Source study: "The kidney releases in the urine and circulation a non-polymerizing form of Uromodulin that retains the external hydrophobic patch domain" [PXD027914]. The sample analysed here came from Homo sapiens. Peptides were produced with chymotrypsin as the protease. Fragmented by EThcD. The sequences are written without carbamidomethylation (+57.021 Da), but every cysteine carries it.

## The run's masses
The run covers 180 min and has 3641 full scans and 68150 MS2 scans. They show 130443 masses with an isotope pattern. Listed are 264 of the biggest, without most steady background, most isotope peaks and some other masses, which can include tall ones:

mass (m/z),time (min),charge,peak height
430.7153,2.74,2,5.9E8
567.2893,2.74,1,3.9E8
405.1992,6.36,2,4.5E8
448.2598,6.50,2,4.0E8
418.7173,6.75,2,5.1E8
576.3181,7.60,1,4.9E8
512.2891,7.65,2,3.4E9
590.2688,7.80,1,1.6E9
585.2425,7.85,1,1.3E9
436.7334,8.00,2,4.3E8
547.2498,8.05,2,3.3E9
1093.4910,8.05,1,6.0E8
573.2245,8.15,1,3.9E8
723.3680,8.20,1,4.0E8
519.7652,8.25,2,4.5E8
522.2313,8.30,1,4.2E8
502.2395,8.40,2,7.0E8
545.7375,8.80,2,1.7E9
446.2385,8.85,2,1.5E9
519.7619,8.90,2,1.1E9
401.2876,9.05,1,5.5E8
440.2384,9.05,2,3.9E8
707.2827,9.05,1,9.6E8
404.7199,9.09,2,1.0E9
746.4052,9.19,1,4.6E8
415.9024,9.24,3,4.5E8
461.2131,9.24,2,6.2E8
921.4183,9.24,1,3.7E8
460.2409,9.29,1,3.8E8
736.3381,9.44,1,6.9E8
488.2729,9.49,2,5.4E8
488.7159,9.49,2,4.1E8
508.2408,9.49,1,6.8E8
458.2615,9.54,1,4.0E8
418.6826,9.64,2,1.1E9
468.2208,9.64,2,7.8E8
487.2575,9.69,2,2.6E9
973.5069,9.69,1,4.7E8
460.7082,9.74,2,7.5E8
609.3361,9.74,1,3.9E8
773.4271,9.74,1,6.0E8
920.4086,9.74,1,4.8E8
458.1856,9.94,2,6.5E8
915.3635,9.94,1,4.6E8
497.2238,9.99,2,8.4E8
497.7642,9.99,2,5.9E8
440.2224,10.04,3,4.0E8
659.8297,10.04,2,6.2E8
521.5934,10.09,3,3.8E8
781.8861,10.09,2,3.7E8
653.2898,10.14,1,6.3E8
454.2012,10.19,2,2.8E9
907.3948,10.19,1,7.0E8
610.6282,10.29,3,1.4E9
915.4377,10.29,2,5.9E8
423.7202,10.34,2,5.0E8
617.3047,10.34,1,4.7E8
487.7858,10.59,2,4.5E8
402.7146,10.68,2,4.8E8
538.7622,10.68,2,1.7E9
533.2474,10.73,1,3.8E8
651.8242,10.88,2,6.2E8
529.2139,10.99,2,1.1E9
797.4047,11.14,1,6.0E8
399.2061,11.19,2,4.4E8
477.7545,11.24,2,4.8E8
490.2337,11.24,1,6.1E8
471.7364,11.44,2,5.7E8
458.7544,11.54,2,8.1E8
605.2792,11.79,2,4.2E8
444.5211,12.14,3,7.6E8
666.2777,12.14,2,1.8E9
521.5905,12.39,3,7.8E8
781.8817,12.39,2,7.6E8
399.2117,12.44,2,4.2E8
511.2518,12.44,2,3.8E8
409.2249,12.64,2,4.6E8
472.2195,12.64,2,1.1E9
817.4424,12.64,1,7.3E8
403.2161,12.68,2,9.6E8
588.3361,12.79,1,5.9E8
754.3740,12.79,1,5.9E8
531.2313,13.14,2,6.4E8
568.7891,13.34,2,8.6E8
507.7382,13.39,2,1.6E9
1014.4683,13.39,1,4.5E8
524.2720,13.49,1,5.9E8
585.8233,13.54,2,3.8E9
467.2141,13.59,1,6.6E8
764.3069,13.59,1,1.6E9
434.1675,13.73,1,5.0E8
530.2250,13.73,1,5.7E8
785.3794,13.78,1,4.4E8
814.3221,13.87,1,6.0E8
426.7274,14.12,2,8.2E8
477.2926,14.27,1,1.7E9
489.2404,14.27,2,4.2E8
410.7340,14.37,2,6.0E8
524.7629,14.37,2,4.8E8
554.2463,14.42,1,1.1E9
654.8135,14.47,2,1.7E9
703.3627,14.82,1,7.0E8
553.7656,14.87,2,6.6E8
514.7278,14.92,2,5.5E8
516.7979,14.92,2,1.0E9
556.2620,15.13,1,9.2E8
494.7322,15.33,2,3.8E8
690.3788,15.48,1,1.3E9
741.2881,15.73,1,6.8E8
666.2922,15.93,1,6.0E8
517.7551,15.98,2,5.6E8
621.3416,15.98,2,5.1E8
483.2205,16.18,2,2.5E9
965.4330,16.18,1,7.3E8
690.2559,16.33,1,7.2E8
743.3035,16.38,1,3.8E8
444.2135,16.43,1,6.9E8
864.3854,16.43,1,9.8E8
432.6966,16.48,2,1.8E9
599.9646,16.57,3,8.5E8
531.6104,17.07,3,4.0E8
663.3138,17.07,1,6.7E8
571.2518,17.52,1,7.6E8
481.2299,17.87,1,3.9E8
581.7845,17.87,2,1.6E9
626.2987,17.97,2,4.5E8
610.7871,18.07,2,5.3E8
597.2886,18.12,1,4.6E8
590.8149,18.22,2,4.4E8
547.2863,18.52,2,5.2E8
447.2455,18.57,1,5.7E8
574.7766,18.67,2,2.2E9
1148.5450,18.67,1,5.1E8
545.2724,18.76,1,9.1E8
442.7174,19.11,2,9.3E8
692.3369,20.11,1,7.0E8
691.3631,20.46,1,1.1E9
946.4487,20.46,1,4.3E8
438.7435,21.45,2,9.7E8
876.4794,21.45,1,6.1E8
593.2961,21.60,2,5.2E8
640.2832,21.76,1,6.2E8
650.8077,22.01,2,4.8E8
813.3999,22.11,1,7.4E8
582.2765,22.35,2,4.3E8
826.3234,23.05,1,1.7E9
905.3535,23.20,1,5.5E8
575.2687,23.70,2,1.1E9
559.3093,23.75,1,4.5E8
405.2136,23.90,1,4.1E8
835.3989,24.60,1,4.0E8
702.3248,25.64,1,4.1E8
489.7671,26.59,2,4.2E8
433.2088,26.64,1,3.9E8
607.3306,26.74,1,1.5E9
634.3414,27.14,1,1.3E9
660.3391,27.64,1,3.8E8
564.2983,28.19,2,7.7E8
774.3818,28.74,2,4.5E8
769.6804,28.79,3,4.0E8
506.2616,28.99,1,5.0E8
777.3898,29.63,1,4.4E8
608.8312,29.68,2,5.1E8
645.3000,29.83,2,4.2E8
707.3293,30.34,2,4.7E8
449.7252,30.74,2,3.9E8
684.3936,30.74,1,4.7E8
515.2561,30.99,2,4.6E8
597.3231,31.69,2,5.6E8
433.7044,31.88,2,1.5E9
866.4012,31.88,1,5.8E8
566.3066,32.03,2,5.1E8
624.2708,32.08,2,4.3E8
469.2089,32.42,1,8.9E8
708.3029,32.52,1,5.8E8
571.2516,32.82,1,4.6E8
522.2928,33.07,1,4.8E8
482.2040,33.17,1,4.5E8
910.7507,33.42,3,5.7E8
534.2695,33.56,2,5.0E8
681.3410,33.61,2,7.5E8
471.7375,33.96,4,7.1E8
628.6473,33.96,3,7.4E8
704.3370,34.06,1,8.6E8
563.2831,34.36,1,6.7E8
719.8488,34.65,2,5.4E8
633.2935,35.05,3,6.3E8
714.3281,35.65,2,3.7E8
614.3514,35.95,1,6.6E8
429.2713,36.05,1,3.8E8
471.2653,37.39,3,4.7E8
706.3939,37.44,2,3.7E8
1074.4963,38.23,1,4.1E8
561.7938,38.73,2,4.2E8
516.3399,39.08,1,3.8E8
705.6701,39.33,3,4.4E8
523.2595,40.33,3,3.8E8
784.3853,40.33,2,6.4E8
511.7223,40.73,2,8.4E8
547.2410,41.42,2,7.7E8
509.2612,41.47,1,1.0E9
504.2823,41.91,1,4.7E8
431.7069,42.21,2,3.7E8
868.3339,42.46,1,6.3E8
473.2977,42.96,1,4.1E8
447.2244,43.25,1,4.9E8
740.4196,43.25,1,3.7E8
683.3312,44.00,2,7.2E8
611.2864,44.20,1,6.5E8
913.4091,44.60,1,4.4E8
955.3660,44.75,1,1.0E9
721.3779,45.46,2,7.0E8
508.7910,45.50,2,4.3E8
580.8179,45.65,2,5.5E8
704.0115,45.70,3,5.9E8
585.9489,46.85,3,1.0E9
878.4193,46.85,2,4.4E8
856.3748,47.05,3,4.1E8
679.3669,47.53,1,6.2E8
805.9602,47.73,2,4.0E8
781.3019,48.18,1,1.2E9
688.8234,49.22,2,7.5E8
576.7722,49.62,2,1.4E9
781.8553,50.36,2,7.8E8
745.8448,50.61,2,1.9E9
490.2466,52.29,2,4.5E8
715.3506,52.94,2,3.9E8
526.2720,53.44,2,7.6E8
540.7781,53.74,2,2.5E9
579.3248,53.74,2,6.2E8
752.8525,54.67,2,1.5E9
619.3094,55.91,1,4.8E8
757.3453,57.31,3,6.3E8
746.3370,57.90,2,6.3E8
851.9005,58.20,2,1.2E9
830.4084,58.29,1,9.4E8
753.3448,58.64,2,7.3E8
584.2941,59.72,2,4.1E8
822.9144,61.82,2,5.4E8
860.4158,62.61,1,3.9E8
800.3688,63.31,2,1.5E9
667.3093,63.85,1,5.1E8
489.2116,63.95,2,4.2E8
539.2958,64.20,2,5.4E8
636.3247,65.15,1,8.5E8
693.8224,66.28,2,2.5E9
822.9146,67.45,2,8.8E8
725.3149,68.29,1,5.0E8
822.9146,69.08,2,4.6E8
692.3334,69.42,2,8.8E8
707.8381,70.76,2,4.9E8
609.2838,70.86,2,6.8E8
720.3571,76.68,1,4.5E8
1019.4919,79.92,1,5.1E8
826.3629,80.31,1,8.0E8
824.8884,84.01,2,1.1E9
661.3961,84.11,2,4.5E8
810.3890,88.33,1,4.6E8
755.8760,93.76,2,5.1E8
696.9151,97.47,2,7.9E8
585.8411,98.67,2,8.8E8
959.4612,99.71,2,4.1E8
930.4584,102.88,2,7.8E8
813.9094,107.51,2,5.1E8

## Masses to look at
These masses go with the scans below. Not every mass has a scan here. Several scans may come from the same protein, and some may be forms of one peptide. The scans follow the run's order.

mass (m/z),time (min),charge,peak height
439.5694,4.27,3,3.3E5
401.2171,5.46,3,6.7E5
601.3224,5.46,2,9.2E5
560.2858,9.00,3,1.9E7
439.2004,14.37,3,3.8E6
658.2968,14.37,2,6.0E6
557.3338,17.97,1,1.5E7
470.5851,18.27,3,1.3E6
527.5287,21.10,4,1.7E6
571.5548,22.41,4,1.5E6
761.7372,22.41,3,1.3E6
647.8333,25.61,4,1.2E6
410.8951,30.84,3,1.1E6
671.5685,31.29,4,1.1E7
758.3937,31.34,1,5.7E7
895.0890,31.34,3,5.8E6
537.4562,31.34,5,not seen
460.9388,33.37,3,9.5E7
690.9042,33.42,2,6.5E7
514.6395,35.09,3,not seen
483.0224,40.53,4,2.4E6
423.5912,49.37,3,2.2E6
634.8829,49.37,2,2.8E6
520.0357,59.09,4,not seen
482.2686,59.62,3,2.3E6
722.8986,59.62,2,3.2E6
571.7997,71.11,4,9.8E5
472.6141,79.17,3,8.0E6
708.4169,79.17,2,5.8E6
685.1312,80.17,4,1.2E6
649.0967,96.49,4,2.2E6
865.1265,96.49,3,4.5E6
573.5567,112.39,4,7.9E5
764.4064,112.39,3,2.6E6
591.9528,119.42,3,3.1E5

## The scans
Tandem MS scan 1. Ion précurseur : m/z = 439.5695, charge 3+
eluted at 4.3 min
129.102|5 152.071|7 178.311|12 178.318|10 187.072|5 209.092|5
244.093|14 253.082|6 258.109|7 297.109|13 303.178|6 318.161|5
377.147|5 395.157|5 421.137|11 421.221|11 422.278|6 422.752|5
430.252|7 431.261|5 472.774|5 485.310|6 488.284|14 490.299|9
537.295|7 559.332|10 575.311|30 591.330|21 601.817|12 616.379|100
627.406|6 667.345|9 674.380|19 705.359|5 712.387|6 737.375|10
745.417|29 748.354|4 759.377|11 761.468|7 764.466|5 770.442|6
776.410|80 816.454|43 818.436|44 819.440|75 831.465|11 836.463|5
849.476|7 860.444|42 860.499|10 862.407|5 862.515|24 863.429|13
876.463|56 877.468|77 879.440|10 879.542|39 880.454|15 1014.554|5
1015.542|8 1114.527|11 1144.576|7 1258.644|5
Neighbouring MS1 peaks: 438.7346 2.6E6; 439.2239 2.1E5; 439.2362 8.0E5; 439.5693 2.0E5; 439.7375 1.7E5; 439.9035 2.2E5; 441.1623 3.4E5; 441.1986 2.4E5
Possible sequences:
1) REKQRTQEEL [strong, 90%]
Protein: Desmoplakin (DSP, P15924)
Annotation: z(6) at 759.377; z(9) at 1144.576; c(2) at 303.178; c(4) at 559.332; c(7)²⁺ at 472.774; c(8)²⁺ at 537.295; c(9)²⁺ at 601.817

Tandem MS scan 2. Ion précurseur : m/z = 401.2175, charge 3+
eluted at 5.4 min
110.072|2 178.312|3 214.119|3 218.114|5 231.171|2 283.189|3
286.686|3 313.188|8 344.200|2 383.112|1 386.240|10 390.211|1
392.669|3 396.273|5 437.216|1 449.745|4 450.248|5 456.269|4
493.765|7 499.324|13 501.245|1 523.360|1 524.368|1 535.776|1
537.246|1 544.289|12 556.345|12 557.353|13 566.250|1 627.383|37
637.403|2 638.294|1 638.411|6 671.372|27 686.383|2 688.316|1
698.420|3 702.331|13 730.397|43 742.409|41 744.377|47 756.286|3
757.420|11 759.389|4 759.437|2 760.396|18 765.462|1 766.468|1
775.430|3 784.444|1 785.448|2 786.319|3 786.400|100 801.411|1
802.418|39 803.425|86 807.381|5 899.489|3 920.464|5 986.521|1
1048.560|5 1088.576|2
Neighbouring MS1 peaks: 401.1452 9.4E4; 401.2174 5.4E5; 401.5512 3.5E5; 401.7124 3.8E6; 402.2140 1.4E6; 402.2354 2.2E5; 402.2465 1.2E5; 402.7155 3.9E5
Possible sequences:
1) HKIKNM[Oxidation]NSTL [strong, 90%]
Protein: Phenazine biosynthesis-like domain-containing protein (PBLD, P30039)
Annotation: z(7) at 807.381; z(8) at 920.464; z(9) at 1048.560; b(9)²⁺ at 535.776; c(2) at 283.189; c(3) at 396.273; c(4) at 524.368; c(5) at 638.411; c(6) at 785.448; c(7) at 899.489; c(7)²⁺ at 450.248; c(8) at 986.521; c(8)²⁺ at 493.765; c(9)²⁺ at 544.289; z(5)+H at 566.250; c(4)-H at 523.360; c(5)-H at 637.403; c(6)-H at 784.444; imm. H at 110.072

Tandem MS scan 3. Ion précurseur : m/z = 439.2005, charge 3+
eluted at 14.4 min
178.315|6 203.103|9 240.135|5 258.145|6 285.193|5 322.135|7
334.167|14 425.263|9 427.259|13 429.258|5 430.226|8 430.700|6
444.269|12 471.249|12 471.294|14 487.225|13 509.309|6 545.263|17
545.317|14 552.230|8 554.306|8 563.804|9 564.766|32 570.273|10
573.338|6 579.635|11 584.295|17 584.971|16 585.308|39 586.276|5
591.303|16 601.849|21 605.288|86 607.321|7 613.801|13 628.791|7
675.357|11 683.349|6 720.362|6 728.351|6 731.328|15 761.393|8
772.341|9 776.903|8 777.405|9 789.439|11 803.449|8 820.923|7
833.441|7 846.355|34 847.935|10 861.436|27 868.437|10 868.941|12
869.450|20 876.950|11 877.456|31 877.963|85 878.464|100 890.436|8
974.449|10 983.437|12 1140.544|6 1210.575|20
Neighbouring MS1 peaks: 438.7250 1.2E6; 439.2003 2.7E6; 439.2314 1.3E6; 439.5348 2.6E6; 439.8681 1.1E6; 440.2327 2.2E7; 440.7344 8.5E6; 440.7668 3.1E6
Possible sequences:
1) CRNPDADKGPW [very strong, 99%]
Protein: Plasminogen (PLG, P00747)
Annotation: z(4) at 471.249; z(5) at 586.276; z(7) at 772.341; z(9) at 983.437; z(10)²⁺ at 570.273; b(5)²⁺ at 322.135; c(2) at 334.167; c(4) at 545.263; c(6) at 731.328; c(7) at 846.355; c(8) at 974.449; c(10)²⁺ at 564.766; z(10)+H at 1140.544

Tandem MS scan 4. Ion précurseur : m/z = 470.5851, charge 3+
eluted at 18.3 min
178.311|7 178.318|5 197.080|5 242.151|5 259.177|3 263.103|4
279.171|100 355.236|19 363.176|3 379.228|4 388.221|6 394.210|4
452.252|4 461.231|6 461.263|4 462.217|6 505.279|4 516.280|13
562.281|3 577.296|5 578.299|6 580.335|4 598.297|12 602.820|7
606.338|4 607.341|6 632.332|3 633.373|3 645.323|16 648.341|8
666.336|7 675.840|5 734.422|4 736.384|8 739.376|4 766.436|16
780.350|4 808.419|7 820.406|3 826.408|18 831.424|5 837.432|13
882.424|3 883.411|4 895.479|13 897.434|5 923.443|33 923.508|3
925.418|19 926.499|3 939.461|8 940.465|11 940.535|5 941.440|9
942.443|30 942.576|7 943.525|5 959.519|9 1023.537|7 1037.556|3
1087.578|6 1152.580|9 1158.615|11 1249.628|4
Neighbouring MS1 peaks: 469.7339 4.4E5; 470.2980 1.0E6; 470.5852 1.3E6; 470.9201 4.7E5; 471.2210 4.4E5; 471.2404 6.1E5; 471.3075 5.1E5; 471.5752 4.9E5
Possible sequences:
1) LQEQESVKQAHL [very strong, 99%]
Protein: Desmoplakin (DSP, P15924)
Annotation: z(5) at 580.335; z(7) at 766.436; z(8) at 895.479; z(9) at 1023.537; z(10) at 1152.580; b(2) at 242.151; c(2) at 259.177; c(3) at 388.221; c(4) at 516.280; c(5) at 645.323; c(7) at 831.424; c(8) at 959.519; c(9) at 1087.578; c(10) at 1158.615; c(11)²⁺ at 648.341

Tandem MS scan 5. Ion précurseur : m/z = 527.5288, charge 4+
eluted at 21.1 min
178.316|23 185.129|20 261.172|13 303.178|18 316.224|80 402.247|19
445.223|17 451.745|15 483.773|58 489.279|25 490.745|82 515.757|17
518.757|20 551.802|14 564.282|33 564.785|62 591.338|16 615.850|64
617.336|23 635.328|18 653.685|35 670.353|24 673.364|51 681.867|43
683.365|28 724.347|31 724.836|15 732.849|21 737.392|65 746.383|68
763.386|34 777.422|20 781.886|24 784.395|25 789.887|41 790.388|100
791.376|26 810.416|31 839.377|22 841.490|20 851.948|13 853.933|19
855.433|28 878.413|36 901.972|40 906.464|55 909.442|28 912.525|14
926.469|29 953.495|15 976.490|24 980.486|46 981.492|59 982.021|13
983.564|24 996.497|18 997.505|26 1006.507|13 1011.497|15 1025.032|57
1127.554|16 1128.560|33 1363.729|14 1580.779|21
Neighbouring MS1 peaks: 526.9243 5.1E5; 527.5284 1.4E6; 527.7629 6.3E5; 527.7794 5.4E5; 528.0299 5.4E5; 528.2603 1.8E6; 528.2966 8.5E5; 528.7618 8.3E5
Possible sequences:
1) ERVSQERTVKDQDITRF [very strong, 99%]
Protein: Desmoplakin (DSP, P15924)
Annotation: z(5) at 635.328; z(6) at 763.386; z(7) at 878.413; z(8) at 1006.507; z(11)²⁺ at 681.867; z(13)²⁺ at 810.416; z(14)²⁺ at 853.933; c(2) at 303.178; c(3) at 402.247; c(4) at 489.279; c(5) at 617.336; c(6) at 746.383; c(7)²⁺ at 451.745; c(9)²⁺ at 551.802; c(10)²⁺ at 615.850; c(11)²⁺ at 673.364; c(12)²⁺ at 737.392; c(15)²⁺ at 901.972; c(16)³⁺ at 653.685; z(11)+H at 1363.729

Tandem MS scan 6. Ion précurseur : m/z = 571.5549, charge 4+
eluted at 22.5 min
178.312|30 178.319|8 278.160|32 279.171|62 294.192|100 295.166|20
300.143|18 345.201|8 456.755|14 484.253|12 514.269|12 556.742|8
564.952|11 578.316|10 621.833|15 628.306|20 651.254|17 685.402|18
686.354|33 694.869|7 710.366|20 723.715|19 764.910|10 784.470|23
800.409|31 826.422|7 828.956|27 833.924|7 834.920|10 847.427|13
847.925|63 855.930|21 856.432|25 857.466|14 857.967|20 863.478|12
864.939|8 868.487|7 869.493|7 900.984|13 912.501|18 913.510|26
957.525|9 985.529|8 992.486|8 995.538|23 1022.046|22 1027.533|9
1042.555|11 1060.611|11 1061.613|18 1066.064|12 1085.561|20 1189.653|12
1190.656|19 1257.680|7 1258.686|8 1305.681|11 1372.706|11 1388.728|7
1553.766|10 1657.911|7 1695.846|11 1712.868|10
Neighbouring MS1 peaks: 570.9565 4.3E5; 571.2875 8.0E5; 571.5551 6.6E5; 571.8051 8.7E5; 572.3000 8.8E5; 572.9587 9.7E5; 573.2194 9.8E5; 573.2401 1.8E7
Possible sequences:
1) HSEISGKRDKSEEVQKIAEL [very strong, 99%]
Protein: Desmoplakin (DSP, P15924)
Annotation: y(12) at 1388.728; y(12)²⁺ at 694.869; z(6) at 685.402; z(7) at 784.470; z(8) at 913.510; z(9) at 1042.555; z(11) at 1257.680; z(12) at 1372.706; z(13)²⁺ at 764.910; z(14)²⁺ at 828.956; z(15)²⁺ at 857.466; z(16)²⁺ at 900.984; z(17)²⁺ at 957.525; z(18)²⁺ at 1022.046; b(15)²⁺ at 855.930; c(4) at 484.253; c(6) at 628.306; c(8) at 912.501; c(8)²⁺ at 456.755; c(9) at 1027.533; c(9)²⁺ at 514.269; c(10)²⁺ at 578.316; c(11)²⁺ at 621.833; c(12)²⁺ at 686.354; c(14)²⁺ at 800.409; c(19)³⁺ at 723.715; z(11)+H at 1258.686; z(14)+H at 1657.911; b(9)-H2O at 992.486; b(15)²⁺ iso1 at 856.432; z(15)²⁺ iso1 at 857.967

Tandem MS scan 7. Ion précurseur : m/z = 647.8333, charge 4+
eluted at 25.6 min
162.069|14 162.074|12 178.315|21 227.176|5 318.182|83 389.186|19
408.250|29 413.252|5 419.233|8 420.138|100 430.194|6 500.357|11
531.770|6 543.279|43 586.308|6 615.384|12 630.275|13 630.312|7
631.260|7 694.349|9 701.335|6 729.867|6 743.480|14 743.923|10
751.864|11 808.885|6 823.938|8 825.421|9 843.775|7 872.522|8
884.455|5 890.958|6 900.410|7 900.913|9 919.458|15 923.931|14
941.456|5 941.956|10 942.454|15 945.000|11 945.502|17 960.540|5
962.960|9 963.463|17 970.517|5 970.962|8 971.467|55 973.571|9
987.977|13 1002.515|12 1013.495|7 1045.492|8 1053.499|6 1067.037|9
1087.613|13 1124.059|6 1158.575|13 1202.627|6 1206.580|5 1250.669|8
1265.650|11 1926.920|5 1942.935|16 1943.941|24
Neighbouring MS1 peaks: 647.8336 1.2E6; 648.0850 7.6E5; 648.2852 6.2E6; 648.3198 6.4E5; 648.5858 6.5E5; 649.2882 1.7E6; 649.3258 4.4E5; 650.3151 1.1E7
Possible sequences:
1) KQLIDKETNDRKCLEDENARL [very strong, 99%]
Protein: Desmoplakin (DSP, P15924)
Annotation: y(17)²⁺ at 1053.499; z(5) at 586.308; z(6) at 701.335; z(11)²⁺ at 694.349; z(12)²⁺ at 751.864; z(13)²⁺ at 808.885; z(15)²⁺ at 923.931; z(16)²⁺ at 987.977; z(17)²⁺ at 1045.492; z(19)²⁺ at 1158.575; c(4) at 500.357; c(5) at 615.384; c(6) at 743.480; c(7) at 872.522; c(8) at 973.571; c(9) at 1087.613; c(12)²⁺ at 743.923; c(13)²⁺ at 823.938; c(15)²⁺ at 945.000; c(16)²⁺ at 1002.515; c(17)²⁺ at 1067.037; c(18)²⁺ at 1124.059; c(20)³⁺ at 825.421; y(8)-NH3 at 942.454; c(15)²⁺ iso1 at 945.502

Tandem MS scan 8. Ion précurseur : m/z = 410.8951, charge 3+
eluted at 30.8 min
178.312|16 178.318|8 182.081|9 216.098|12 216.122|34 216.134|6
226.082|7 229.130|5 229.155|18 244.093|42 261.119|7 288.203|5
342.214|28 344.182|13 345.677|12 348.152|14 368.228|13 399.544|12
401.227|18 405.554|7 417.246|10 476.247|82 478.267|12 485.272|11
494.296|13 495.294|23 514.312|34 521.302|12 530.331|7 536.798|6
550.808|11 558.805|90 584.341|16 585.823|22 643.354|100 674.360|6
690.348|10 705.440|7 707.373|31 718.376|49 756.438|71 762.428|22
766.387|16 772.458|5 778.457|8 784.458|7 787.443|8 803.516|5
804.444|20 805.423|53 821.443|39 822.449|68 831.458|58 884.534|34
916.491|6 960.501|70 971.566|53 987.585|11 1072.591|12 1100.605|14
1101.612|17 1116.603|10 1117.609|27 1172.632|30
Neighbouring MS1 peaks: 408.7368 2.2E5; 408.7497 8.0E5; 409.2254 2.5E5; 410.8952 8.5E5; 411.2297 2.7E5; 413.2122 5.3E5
Possible sequences:
1) NESKIEIERL [very strong, 99%]
Protein: Desmoplakin (DSP, P15924)
Annotation: y(2) at 288.203; y(3) at 417.246; y(4) at 530.331; y(6) at 772.458; y(8) at 987.585; y(8)²⁺ at 494.296; z(3) at 401.227; z(4) at 514.312; z(5) at 643.354; z(6) at 756.438; z(7) at 884.534; z(8) at 971.566; z(9) at 1100.605; z(9)²⁺ at 550.808; b(2) at 244.093; c(2) at 261.119; c(3) at 348.152; c(4) at 476.247; c(6) at 718.376; c(7) at 831.458; c(8) at 960.501; c(9) at 1116.603; c(9)²⁺ at 558.805; z(9)+H at 1101.612; b(2)-H2O at 226.082; a(2) at 216.098; SK internal at 216.134

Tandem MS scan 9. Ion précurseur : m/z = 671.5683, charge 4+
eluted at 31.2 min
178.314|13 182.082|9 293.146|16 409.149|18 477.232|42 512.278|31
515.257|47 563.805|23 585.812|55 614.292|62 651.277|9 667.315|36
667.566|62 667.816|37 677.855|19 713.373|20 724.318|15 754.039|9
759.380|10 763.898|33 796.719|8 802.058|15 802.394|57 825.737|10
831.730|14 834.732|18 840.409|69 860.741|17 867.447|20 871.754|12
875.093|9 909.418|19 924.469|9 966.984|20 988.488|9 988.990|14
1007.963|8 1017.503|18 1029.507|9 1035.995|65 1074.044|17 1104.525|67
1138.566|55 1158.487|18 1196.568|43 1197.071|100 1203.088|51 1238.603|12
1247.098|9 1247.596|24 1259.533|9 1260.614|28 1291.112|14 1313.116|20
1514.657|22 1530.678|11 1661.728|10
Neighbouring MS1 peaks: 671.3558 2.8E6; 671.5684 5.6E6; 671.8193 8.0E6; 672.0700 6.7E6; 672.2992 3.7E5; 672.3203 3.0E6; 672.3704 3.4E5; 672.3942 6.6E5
Possible sequences:
1) SSTSPHRPRFSPATHPSEGLEENY [very strong, 99%]
Protein: Plasminogen (PLG, P00747)
Annotation: y(1) at 182.082; y(6) at 724.318; y(14) at 1530.678; z(3) at 409.149; z(5) at 651.277; z(10) at 1158.487; z(11) at 1259.533; z(14) at 1514.657; z(15) at 1661.728; z(16)²⁺ at 909.418; z(18)²⁺ at 1035.995; z(19)²⁺ at 1104.525; z(21)²⁺ at 1196.568; z(22)²⁺ at 1247.098; z(22)³⁺ at 831.730; z(23)³⁺ at 860.741; b(22)³⁺ at 796.719; b(23)³⁺ at 834.732; c(3) at 293.146; c(5) at 477.232; c(6) at 614.292; c(8) at 867.447; c(9)²⁺ at 512.278; c(10)²⁺ at 585.812; c(12)²⁺ at 677.855; c(13)²⁺ at 713.373; c(14)²⁺ at 763.898; c(17)²⁺ at 924.469; c(18)²⁺ at 988.990; c(19)²⁺ at 1017.503; c(20)²⁺ at 1074.044; c(21)²⁺ at 1138.566; c(21)³⁺ at 759.380; c(22)²⁺ at 1203.088; c(22)³⁺ at 802.394; c(23)³⁺ at 840.409; precursor-NH3⁴⁺ at 667.315; precursor-NH3⁴⁺ iso1 at 667.566; precursor-NH3⁴⁺ iso2 at 667.816; z(21)²⁺ iso1 at 1197.071; z(22)²⁺ iso1 at 1247.596

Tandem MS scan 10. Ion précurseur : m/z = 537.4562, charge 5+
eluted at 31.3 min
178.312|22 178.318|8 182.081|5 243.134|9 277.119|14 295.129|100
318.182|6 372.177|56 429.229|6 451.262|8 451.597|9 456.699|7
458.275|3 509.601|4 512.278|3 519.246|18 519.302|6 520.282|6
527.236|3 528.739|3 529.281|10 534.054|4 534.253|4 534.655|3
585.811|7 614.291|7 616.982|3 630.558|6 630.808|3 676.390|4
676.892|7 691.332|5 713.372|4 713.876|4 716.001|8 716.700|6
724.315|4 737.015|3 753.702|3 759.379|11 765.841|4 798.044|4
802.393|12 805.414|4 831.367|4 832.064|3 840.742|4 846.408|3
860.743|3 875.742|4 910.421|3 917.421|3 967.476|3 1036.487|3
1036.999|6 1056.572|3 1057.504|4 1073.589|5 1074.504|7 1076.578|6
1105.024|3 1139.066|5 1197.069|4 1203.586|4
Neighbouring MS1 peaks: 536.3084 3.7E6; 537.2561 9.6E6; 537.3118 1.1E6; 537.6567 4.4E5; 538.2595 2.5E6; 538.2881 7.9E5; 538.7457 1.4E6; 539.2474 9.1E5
The same neutral mass as scan 9, at another charge and at about the same time. Shared peaks include scan 9's c(9)²⁺, c(10)²⁺, c(13)²⁺, c(21)³⁺, c(22)³⁺, y(1), y(6) and z(23)³⁺.
Possible sequences:
1) SSTSPHRPRFSPATHPSEGLEENY [very strong, 98%]
Protein: Plasminogen (PLG, P00747)
Annotation: y(1) at 182.081; y(6) at 724.315; y(14)²⁺ at 765.841; y(16)²⁺ at 917.421; z(15)²⁺ at 831.367; z(21)³⁺ at 798.044; z(23)³⁺ at 860.743; b(21)³⁺ at 753.702; c(6) at 614.291; c(9)²⁺ at 512.278; c(10)²⁺ at 585.811; c(13)²⁺ at 713.372; c(14)³⁺ at 509.601; c(21)³⁺ at 759.379; c(22)³⁺ at 802.393; precursor-NH3⁵⁺ at 534.054; precursor-NH3⁵⁺ iso1 at 534.253; c(13)²⁺ iso1 at 713.876

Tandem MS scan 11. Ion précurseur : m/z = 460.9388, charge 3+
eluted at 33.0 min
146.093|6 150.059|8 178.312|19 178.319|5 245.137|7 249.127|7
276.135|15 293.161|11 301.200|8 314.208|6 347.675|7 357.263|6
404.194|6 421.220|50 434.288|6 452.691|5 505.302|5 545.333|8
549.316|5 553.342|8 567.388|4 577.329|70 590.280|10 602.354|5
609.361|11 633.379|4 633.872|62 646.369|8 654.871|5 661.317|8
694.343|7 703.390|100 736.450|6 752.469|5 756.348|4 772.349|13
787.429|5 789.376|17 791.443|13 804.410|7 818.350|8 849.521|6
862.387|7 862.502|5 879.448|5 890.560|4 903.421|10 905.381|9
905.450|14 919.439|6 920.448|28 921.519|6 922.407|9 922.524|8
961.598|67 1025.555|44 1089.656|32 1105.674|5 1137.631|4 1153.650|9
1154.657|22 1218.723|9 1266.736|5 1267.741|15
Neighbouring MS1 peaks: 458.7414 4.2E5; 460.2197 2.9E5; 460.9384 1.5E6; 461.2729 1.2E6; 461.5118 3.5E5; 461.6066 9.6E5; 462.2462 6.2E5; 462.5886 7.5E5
Possible sequences:
1) FQQKPGQPPKLL [very strong, 99%]
Annotation: y(5) at 567.388; y(7) at 752.469; y(8) at 849.521; y(10) at 1105.674; y(10)²⁺ at 553.342; z(3) at 357.263; z(7) at 736.450; z(9) at 961.598; z(10) at 1089.656; z(10)²⁺ at 545.333; z(11)²⁺ at 609.361; b(2) at 276.135; b(3) at 404.194; c(2) at 293.161; c(3) at 421.220; c(4) at 549.316; c(5) at 646.369; c(6) at 703.390; c(9) at 1025.555; c(10) at 1153.650; c(10)²⁺ at 577.329; c(11) at 1266.736; c(11)²⁺ at 633.872; z(11)+H at 1218.723

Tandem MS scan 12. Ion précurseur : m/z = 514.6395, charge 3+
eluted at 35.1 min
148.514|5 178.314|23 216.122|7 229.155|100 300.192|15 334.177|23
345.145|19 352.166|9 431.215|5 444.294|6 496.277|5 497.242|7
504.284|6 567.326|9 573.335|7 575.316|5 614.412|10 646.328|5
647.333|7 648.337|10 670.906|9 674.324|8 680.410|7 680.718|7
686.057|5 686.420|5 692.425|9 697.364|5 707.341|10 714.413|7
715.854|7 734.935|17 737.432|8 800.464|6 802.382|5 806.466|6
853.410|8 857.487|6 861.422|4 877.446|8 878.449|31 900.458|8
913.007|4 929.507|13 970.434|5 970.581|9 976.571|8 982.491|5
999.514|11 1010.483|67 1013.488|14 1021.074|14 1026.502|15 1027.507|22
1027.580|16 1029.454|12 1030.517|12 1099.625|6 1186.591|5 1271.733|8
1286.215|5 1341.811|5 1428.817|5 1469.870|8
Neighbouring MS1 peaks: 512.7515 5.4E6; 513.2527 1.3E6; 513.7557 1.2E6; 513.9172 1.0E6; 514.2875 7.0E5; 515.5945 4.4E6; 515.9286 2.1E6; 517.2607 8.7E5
Possible sequences:
1) GQIKELNEKITRL [strong, 90%]
Protein: Desmoplakin (DSP, P15924)
Annotation: z(5) at 614.412; z(8) at 970.581; z(9) at 1099.625; z(11)²⁺ at 670.906; z(12)²⁺ at 734.935; c(4) at 444.294; c(5) at 573.335; c(6) at 686.420; c(7) at 800.464; c(8) at 929.507; c(11) at 1271.733; z(11)+H at 1341.811; z(12)+H at 1469.870

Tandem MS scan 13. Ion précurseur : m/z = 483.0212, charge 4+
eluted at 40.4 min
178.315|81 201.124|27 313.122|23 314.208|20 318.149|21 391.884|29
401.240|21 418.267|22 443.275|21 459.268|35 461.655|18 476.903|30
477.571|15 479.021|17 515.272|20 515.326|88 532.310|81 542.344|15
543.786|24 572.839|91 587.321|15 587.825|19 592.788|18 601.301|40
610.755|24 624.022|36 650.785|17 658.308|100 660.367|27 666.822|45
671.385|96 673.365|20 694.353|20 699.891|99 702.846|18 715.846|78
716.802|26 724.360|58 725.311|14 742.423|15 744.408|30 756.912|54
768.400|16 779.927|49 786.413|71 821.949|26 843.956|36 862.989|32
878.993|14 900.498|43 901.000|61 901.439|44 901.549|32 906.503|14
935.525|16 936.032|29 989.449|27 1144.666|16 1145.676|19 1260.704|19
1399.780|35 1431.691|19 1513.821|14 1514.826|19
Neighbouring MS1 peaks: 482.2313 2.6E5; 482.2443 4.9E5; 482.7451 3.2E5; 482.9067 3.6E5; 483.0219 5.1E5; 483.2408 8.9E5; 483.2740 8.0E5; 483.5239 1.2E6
Possible sequences: no peptide assigned

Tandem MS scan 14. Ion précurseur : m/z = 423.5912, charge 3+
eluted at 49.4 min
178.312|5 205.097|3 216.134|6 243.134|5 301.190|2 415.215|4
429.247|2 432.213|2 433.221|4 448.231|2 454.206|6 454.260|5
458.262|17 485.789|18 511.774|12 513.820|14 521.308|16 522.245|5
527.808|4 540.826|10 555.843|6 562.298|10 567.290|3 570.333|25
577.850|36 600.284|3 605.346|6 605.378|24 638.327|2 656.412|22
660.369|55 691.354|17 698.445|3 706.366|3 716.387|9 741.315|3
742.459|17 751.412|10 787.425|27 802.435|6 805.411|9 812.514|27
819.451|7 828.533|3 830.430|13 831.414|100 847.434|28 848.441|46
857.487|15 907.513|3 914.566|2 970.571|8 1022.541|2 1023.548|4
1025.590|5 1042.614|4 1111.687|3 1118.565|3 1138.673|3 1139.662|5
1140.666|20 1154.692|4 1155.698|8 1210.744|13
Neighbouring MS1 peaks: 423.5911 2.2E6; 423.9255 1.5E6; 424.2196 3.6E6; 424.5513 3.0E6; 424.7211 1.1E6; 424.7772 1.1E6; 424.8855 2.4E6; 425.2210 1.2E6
Possible sequences:
1) LEPTRKDIALL [very strong, 99%]
Protein: Plasminogen (PLG, P00747)
Annotation: y(7) at 828.533; y(9)²⁺ at 513.820; z(6) at 656.412; z(7) at 812.514; z(10) at 1139.662; z(10)²⁺ at 570.333; b(2) at 243.134; c(4) at 458.262; c(6) at 742.459; c(7) at 857.487; c(7)²⁺ at 429.247; c(8) at 970.571; c(8)²⁺ at 485.789; c(9)²⁺ at 521.308; c(10) at 1154.692; c(10)²⁺ at 577.850; z(8)+H at 914.566; z(10)+H at 1140.666

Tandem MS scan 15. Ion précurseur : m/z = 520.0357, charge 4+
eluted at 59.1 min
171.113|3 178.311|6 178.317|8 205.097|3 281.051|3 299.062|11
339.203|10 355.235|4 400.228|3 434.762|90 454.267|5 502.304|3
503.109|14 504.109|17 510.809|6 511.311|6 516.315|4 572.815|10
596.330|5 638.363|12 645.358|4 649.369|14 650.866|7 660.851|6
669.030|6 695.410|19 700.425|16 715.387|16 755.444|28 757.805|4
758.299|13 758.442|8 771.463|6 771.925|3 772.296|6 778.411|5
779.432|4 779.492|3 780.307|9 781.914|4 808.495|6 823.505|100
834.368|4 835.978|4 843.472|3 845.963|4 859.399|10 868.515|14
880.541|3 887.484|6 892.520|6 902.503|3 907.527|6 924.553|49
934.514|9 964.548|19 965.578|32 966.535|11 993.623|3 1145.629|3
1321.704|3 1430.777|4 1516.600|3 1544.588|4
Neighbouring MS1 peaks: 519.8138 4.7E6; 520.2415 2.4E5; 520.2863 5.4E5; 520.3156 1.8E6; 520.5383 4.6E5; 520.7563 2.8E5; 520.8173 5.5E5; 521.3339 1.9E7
Possible sequences:
1) EQIKELEKEREKILEY [very strong, 99%]
Protein: Desmoplakin (DSP, P15924)
Annotation: z(5) at 649.369; z(6) at 778.411; z(7) at 934.514; z(9)²⁺ at 596.330; z(10)²⁺ at 660.851; z(12)²⁺ at 781.914; z(13)²⁺ at 845.963; z(14)²⁺ at 902.503; z(15)²⁺ at 966.535; c(4) at 516.315; c(5) at 645.358; c(6) at 758.442; c(7) at 887.484; c(9)²⁺ at 572.815; c(10)²⁺ at 650.866; c(11)²⁺ at 715.387; c(12)²⁺ at 779.432; c(13)²⁺ at 835.978; c(14)²⁺ at 892.520; c(15)³⁺ at 638.363; z(10)+H at 1321.704

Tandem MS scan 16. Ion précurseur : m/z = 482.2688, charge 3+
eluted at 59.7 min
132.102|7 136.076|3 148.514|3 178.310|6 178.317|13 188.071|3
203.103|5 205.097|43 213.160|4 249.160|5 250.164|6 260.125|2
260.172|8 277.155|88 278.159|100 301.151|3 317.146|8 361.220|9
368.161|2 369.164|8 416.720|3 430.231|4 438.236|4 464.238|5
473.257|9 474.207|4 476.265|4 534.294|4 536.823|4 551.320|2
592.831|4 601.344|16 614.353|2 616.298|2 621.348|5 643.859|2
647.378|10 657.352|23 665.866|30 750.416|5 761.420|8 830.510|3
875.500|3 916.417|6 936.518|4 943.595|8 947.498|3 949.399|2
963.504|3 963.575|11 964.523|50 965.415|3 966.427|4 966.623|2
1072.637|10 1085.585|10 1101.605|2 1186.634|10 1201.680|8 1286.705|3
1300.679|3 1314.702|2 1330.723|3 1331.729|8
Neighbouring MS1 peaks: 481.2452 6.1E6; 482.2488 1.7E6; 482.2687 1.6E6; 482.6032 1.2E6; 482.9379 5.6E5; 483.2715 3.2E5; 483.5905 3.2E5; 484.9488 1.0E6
Possible sequences:
1) KNTKIEVLEEEL [very strong, 99%]
Protein: Desmoplakin (DSP, P15924)
Annotation: y(1) at 132.102; y(9) at 1101.605; z(5) at 616.298; z(9) at 1085.585; z(10) at 1186.634; z(11) at 1300.679; b(10)²⁺ at 592.831; b(11)²⁺ at 657.352; c(2) at 260.172; c(3) at 361.220; c(7) at 830.510; c(8) at 943.595; c(9) at 1072.637; c(9)²⁺ at 536.823; c(10) at 1201.680; c(10)²⁺ at 601.344; c(11) at 1330.723; c(11)²⁺ at 665.866; precursor-H2O³⁺ at 476.265

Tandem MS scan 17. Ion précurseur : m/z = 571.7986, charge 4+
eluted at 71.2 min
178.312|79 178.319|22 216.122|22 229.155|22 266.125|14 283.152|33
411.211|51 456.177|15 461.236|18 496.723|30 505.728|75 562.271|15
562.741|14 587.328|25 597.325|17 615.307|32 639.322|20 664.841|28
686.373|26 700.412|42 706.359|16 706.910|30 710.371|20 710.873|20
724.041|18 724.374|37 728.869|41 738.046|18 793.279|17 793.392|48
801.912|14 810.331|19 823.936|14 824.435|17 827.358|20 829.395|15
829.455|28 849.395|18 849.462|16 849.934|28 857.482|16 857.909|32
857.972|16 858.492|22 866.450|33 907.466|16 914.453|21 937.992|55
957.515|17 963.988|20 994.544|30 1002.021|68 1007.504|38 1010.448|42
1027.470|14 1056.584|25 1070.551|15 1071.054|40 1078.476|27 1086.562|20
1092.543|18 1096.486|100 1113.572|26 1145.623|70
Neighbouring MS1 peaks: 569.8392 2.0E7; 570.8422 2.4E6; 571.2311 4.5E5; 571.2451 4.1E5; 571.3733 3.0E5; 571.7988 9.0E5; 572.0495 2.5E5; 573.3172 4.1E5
Possible sequences:
1) GAHQEVNLEPHVQEIEVSRL [very strong, 99%]
Protein: Plasminogen (PLG, P00747)
Annotation: z(5) at 587.328; z(6) at 700.412; z(7) at 829.455; z(8) at 957.515; z(9) at 1056.584; z(10)²⁺ at 597.325; z(12)²⁺ at 710.371; z(14)²⁺ at 823.936; z(16)²⁺ at 937.992; z(17)²⁺ at 1002.021; z(18)²⁺ at 1070.551; b(3) at 266.125; c(3) at 283.152; c(4) at 411.211; c(6) at 639.322; c(8) at 866.450; c(10) at 1092.543; c(11)²⁺ at 615.307; c(12)²⁺ at 664.841; c(13)²⁺ at 728.869; c(14)²⁺ at 793.392; c(15)²⁺ at 849.934; c(16)²⁺ at 914.453; c(17)²⁺ at 963.988; c(18)²⁺ at 1007.504; c(19)³⁺ at 724.041; z(12)²⁺ iso1 at 710.873; c(19)³⁺ iso1 at 724.374; z(14)²⁺ iso1 at 824.435

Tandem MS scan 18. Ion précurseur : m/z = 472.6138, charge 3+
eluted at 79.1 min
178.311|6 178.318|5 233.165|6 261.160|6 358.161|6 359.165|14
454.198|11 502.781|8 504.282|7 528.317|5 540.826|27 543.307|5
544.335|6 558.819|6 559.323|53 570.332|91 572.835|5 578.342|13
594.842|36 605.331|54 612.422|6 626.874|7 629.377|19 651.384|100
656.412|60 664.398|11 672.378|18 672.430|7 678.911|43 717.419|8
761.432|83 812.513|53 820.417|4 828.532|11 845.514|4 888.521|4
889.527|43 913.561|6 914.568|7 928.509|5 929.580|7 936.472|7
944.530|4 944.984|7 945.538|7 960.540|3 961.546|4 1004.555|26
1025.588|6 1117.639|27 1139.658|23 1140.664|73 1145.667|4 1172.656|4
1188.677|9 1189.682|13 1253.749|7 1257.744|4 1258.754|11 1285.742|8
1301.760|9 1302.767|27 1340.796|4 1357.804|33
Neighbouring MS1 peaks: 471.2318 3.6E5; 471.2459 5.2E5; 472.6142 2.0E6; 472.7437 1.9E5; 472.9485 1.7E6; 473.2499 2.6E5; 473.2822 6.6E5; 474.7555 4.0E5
Against scan 14, this peptide measures about 147.07 Da heavier. The peaks in common include scan 14's y(7), z(6), z(7), z(10) and z(10)²⁺. Shifted by that mass, divided by the ion's charge: scan 14's c(4) to 605.331 (c(5) here), c(6) to 889.527 (c(7) here), c(7) to 1004.555 (c(8) here), c(7)²⁺ to 502.781 (c(8)²⁺ here), c(8) to 1117.639 (c(9) here).
Possible sequences:
1) FLEPTRKDIALL [very strong, 99%]
Protein: Plasminogen (PLG, P00747)
Annotation: y(5) at 544.335; y(6) at 672.430; y(7) at 828.532; y(8) at 929.580; y(10)²⁺ at 578.342; z(5) at 528.317; z(6) at 656.412; z(7) at 812.513; z(8) at 913.561; z(10) at 1139.658; z(10)²⁺ at 570.332; z(11)²⁺ at 626.874; b(2) at 261.160; c(4) at 504.282; c(5) at 605.331; c(6) at 761.432; c(7) at 889.527; c(8) at 1004.555; c(8)²⁺ at 502.781; c(9) at 1117.639; c(9)²⁺ at 559.323; c(10) at 1188.677; c(10)²⁺ at 594.842; c(11) at 1301.760; c(11)²⁺ at 651.384; z(8)+H at 914.568; z(10)+H at 1140.664; z(11)+H at 1253.749; c(7)-H at 888.521; a(2) at 233.165; c(10) iso1 at 1189.682

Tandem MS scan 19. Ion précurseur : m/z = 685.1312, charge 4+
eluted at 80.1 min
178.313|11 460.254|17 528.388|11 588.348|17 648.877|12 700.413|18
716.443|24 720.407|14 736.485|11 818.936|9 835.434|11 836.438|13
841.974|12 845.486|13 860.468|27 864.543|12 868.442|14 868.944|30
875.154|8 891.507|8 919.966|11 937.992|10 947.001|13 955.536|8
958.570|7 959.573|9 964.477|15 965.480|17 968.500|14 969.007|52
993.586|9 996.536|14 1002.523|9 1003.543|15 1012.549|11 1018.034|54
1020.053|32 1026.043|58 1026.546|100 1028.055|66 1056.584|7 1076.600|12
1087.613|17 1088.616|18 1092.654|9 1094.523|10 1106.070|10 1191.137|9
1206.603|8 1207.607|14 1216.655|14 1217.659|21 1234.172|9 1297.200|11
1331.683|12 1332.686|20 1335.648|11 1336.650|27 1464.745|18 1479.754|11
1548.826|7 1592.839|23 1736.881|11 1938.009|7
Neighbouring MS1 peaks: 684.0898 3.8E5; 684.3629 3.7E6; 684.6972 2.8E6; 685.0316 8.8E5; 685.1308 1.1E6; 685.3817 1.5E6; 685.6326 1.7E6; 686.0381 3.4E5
Compared with scan 17, this peptide measures about 453.33 Da heavier. Recurring here: scan 17's z(6), z(9) and z(16)²⁺. Moved by the same mass, divided by the ion's charge: that scan's c(3) to 736.485 (c(7) here), c(4) to 864.543 (c(8) here), c(6) to 1092.654 (c(10) here), c(11)²⁺ to 841.974 (c(15)²⁺ here), c(12)²⁺ to 891.507 (c(16)²⁺ here).
Possible sequences:
1) KVILGAHQEVNLEPHVQEIEVSRL [very strong, 99%]
Protein: Plasminogen (PLG, P00747)
Annotation: z(6) at 700.413; z(9) at 1056.584; z(16)²⁺ at 937.992; z(19)²⁺ at 1106.070; z(23)²⁺ at 1297.200; c(5) at 528.388; c(7) at 736.485; c(8) at 864.543; c(9) at 993.586; c(10) at 1092.654; c(15)²⁺ at 841.974; c(16)²⁺ at 891.507; c(17)²⁺ at 955.536; c(18)²⁺ at 1020.053; c(19)²⁺ at 1076.600; c(22)²⁺ at 1234.172; c(23)³⁺ at 875.154; b(22)-H2O²⁺ at 1216.655

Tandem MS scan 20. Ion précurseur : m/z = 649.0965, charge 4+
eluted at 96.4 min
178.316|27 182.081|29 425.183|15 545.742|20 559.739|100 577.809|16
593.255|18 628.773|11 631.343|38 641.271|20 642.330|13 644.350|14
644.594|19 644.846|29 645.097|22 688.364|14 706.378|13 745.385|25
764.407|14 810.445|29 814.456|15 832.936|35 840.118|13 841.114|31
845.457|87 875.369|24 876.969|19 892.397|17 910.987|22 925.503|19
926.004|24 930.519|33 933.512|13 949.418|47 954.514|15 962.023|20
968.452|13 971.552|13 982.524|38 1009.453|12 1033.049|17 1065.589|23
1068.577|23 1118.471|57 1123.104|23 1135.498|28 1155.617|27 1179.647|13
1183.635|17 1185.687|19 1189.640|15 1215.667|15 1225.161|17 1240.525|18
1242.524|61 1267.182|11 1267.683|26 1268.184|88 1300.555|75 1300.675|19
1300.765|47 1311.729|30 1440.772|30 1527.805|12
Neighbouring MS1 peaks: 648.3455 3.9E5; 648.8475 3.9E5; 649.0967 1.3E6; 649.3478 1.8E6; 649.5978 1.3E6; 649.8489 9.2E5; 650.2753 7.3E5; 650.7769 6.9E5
Possible sequences:
1) EAQIATGGIIDPKESHRLPVDIAY [very strong, 99%]
Protein: Desmoplakin (DSP, P15924)
Annotation: y(1) at 182.081; y(15)²⁺ at 876.969; y(16)²⁺ at 933.512; y(17)²⁺ at 962.023; z(8) at 930.519; z(10)²⁺ at 577.809; z(11)²⁺ at 642.330; z(12)²⁺ at 706.378; z(16)²⁺ at 925.503; z(18)²⁺ at 982.524; z(19)²⁺ at 1033.049; c(6) at 631.343; c(7) at 688.364; c(8) at 745.385; c(10) at 971.552; c(12) at 1183.635; c(13) at 1311.729; c(14) at 1440.772; c(15) at 1527.805; c(15)²⁺ at 764.407; c(16)²⁺ at 832.936; c(17)²⁺ at 910.987; c(20)²⁺ at 1065.589; c(21)²⁺ at 1123.104; c(22)²⁺ at 1179.647; c(23)³⁺ at 810.445; z(10)+H at 1155.617; precursor-H2O⁴⁺ at 644.594; precursor-NH3⁴⁺ at 644.846; precursor-NH3⁴⁺ iso1 at 645.097; z(16)²⁺ iso1 at 926.004

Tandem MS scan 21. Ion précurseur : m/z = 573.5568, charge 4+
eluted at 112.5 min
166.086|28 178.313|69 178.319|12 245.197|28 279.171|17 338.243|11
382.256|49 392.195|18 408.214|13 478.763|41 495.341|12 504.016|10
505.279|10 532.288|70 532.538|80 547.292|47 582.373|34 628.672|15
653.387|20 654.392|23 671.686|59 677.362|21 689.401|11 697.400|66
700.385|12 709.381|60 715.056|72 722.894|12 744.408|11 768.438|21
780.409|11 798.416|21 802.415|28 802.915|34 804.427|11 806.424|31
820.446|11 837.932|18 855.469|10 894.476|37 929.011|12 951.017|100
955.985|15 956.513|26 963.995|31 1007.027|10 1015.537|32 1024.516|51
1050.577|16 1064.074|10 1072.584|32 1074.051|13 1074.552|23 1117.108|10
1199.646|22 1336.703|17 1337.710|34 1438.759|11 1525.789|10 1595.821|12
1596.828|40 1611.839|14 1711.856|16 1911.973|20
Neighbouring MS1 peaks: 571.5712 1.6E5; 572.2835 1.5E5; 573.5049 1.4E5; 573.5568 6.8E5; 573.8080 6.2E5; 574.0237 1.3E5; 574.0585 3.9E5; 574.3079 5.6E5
Possible sequences:
1) KVHISDASTHQPVADALIEIF [very strong, 99%]
Protein: Protein FAM171A1 (FAM171A1, Q5VUB5)
Annotation: y(1) at 166.086; y(2) at 279.171; y(3) at 408.214; y(7) at 820.446; y(15) at 1611.839; y(15)²⁺ at 806.424; y(18)²⁺ at 963.995; z(3) at 392.195; z(4) at 505.279; z(6) at 689.401; z(7) at 804.427; z(11) at 1199.646; z(12) at 1336.703; z(15) at 1595.821; z(15)²⁺ at 798.416; z(18)²⁺ at 955.985; z(19)²⁺ at 1024.516; z(20)²⁺ at 1074.051; b(18)³⁺ at 628.672; b(19)²⁺ at 1007.027; b(19)³⁺ at 671.686; c(2) at 245.197; c(3) at 382.256; c(4) at 495.341; c(5) at 582.373; c(6) at 697.400; c(7) at 768.438; c(8) at 855.469; c(9) at 956.513; c(9)²⁺ at 478.763; c(10)²⁺ at 547.292; c(13)²⁺ at 709.381; c(15)²⁺ at 802.415; c(16)²⁺ at 837.932; c(17)²⁺ at 894.476; c(18)²⁺ at 951.017; c(19)²⁺ at 1015.537; c(19)³⁺ at 677.362; c(20)³⁺ at 715.056; z(12)+H at 1337.710; z(13)+H at 1438.759; z(14)+H at 1525.789; z(15)+H at 1596.828; z(16)+H at 1711.856; z(18)+H at 1911.973; c(15)²⁺ iso1 at 802.915; z(20)²⁺ iso1 at 1074.552

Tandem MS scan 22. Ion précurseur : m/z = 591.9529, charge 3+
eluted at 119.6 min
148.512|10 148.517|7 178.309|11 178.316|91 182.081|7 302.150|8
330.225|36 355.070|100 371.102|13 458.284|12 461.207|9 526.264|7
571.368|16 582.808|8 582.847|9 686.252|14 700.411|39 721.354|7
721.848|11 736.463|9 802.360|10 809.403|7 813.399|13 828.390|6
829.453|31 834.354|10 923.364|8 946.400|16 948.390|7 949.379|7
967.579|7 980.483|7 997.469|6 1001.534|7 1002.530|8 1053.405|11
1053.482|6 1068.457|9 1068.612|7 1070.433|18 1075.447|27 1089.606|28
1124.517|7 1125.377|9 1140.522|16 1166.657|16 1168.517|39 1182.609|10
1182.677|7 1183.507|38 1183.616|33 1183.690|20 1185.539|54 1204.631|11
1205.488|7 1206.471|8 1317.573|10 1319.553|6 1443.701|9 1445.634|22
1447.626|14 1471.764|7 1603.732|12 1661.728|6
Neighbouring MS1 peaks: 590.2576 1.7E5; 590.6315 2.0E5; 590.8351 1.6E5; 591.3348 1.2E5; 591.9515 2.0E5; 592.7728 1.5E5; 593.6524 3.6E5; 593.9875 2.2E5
Possible sequences: no reliable match

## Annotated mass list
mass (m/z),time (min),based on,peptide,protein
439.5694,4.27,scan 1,REKQRTQEEL,DSP
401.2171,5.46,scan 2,HKIKNM[Oxidation]NSTL,PBLD
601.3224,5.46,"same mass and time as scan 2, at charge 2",HKIKNM[Oxidation]NSTL,PBLD
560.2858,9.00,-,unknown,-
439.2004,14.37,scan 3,CRNPDADKGPW,PLG
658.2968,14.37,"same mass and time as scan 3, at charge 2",CRNPDADKGPW,PLG
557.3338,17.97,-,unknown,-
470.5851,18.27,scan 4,LQEQESVKQAHL,DSP
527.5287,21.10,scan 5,ERVSQERTVKDQDITRF,DSP
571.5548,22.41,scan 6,HSEISGKRDKSEEVQKIAEL,DSP
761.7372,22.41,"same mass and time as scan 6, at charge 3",HSEISGKRDKSEEVQKIAEL,DSP
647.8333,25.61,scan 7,KQLIDKETNDRKCLEDENARL,DSP
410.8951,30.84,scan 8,NESKIEIERL,DSP
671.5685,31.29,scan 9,SSTSPHRPRFSPATHPSEGLEENY,PLG
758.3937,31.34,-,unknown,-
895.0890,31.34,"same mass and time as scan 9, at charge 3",SSTSPHRPRFSPATHPSEGLEENY,PLG
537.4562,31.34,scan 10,SSTSPHRPRFSPATHPSEGLEENY,PLG
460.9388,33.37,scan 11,FQQKPGQPPKLL,-
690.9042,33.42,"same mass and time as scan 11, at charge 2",FQQKPGQPPKLL,-
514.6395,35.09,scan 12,GQIKELNEKITRL,DSP
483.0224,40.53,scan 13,unknown,-
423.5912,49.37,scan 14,LEPTRKDIALL,PLG
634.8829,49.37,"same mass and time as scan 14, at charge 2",LEPTRKDIALL,PLG
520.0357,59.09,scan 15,EQIKELEKEREKILEY,DSP
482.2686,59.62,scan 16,KNTKIEVLEEEL,DSP
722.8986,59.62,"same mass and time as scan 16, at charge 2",KNTKIEVLEEEL,DSP
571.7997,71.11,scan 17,GAHQEVNLEPHVQEIEVSRL,PLG
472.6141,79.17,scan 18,FLEPTRKDIALL,PLG
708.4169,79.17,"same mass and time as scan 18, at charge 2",FLEPTRKDIALL,PLG
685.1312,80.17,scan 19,KVILGAHQEVNLEPHVQEIEVSRL,PLG
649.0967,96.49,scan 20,EAQIATGGIIDPKESHRLPVDIAY,DSP
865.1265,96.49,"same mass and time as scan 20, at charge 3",EAQIATGGIIDPKESHRLPVDIAY,DSP
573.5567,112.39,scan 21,KVHISDASTHQPVADALIEIF,FAM171A1
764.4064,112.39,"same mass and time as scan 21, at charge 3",KVHISDASTHQPVADALIEIF,FAM171A1
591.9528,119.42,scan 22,unknown,-

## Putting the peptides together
- Scans 1, 4, 5, 6, 7, 8, 12, 15, 16 and 20: 10 peptides of Desmoplakin (DSP, P15924). These scans cover residues 416-431, 934-953, 1030-1041, 1102-1114, 1487-1507, 1543-1559, 1645-1654, 1669-1680, 1697-1706 and 2369-2392 of its 2871 residues.
- Scans 3, 9, 10, 14, 17, 18 and 19: 6 peptides of Plasminogen (PLG, P00747). These scans cover residues 128-151, 426-436 and 634-669 of its 810 residues.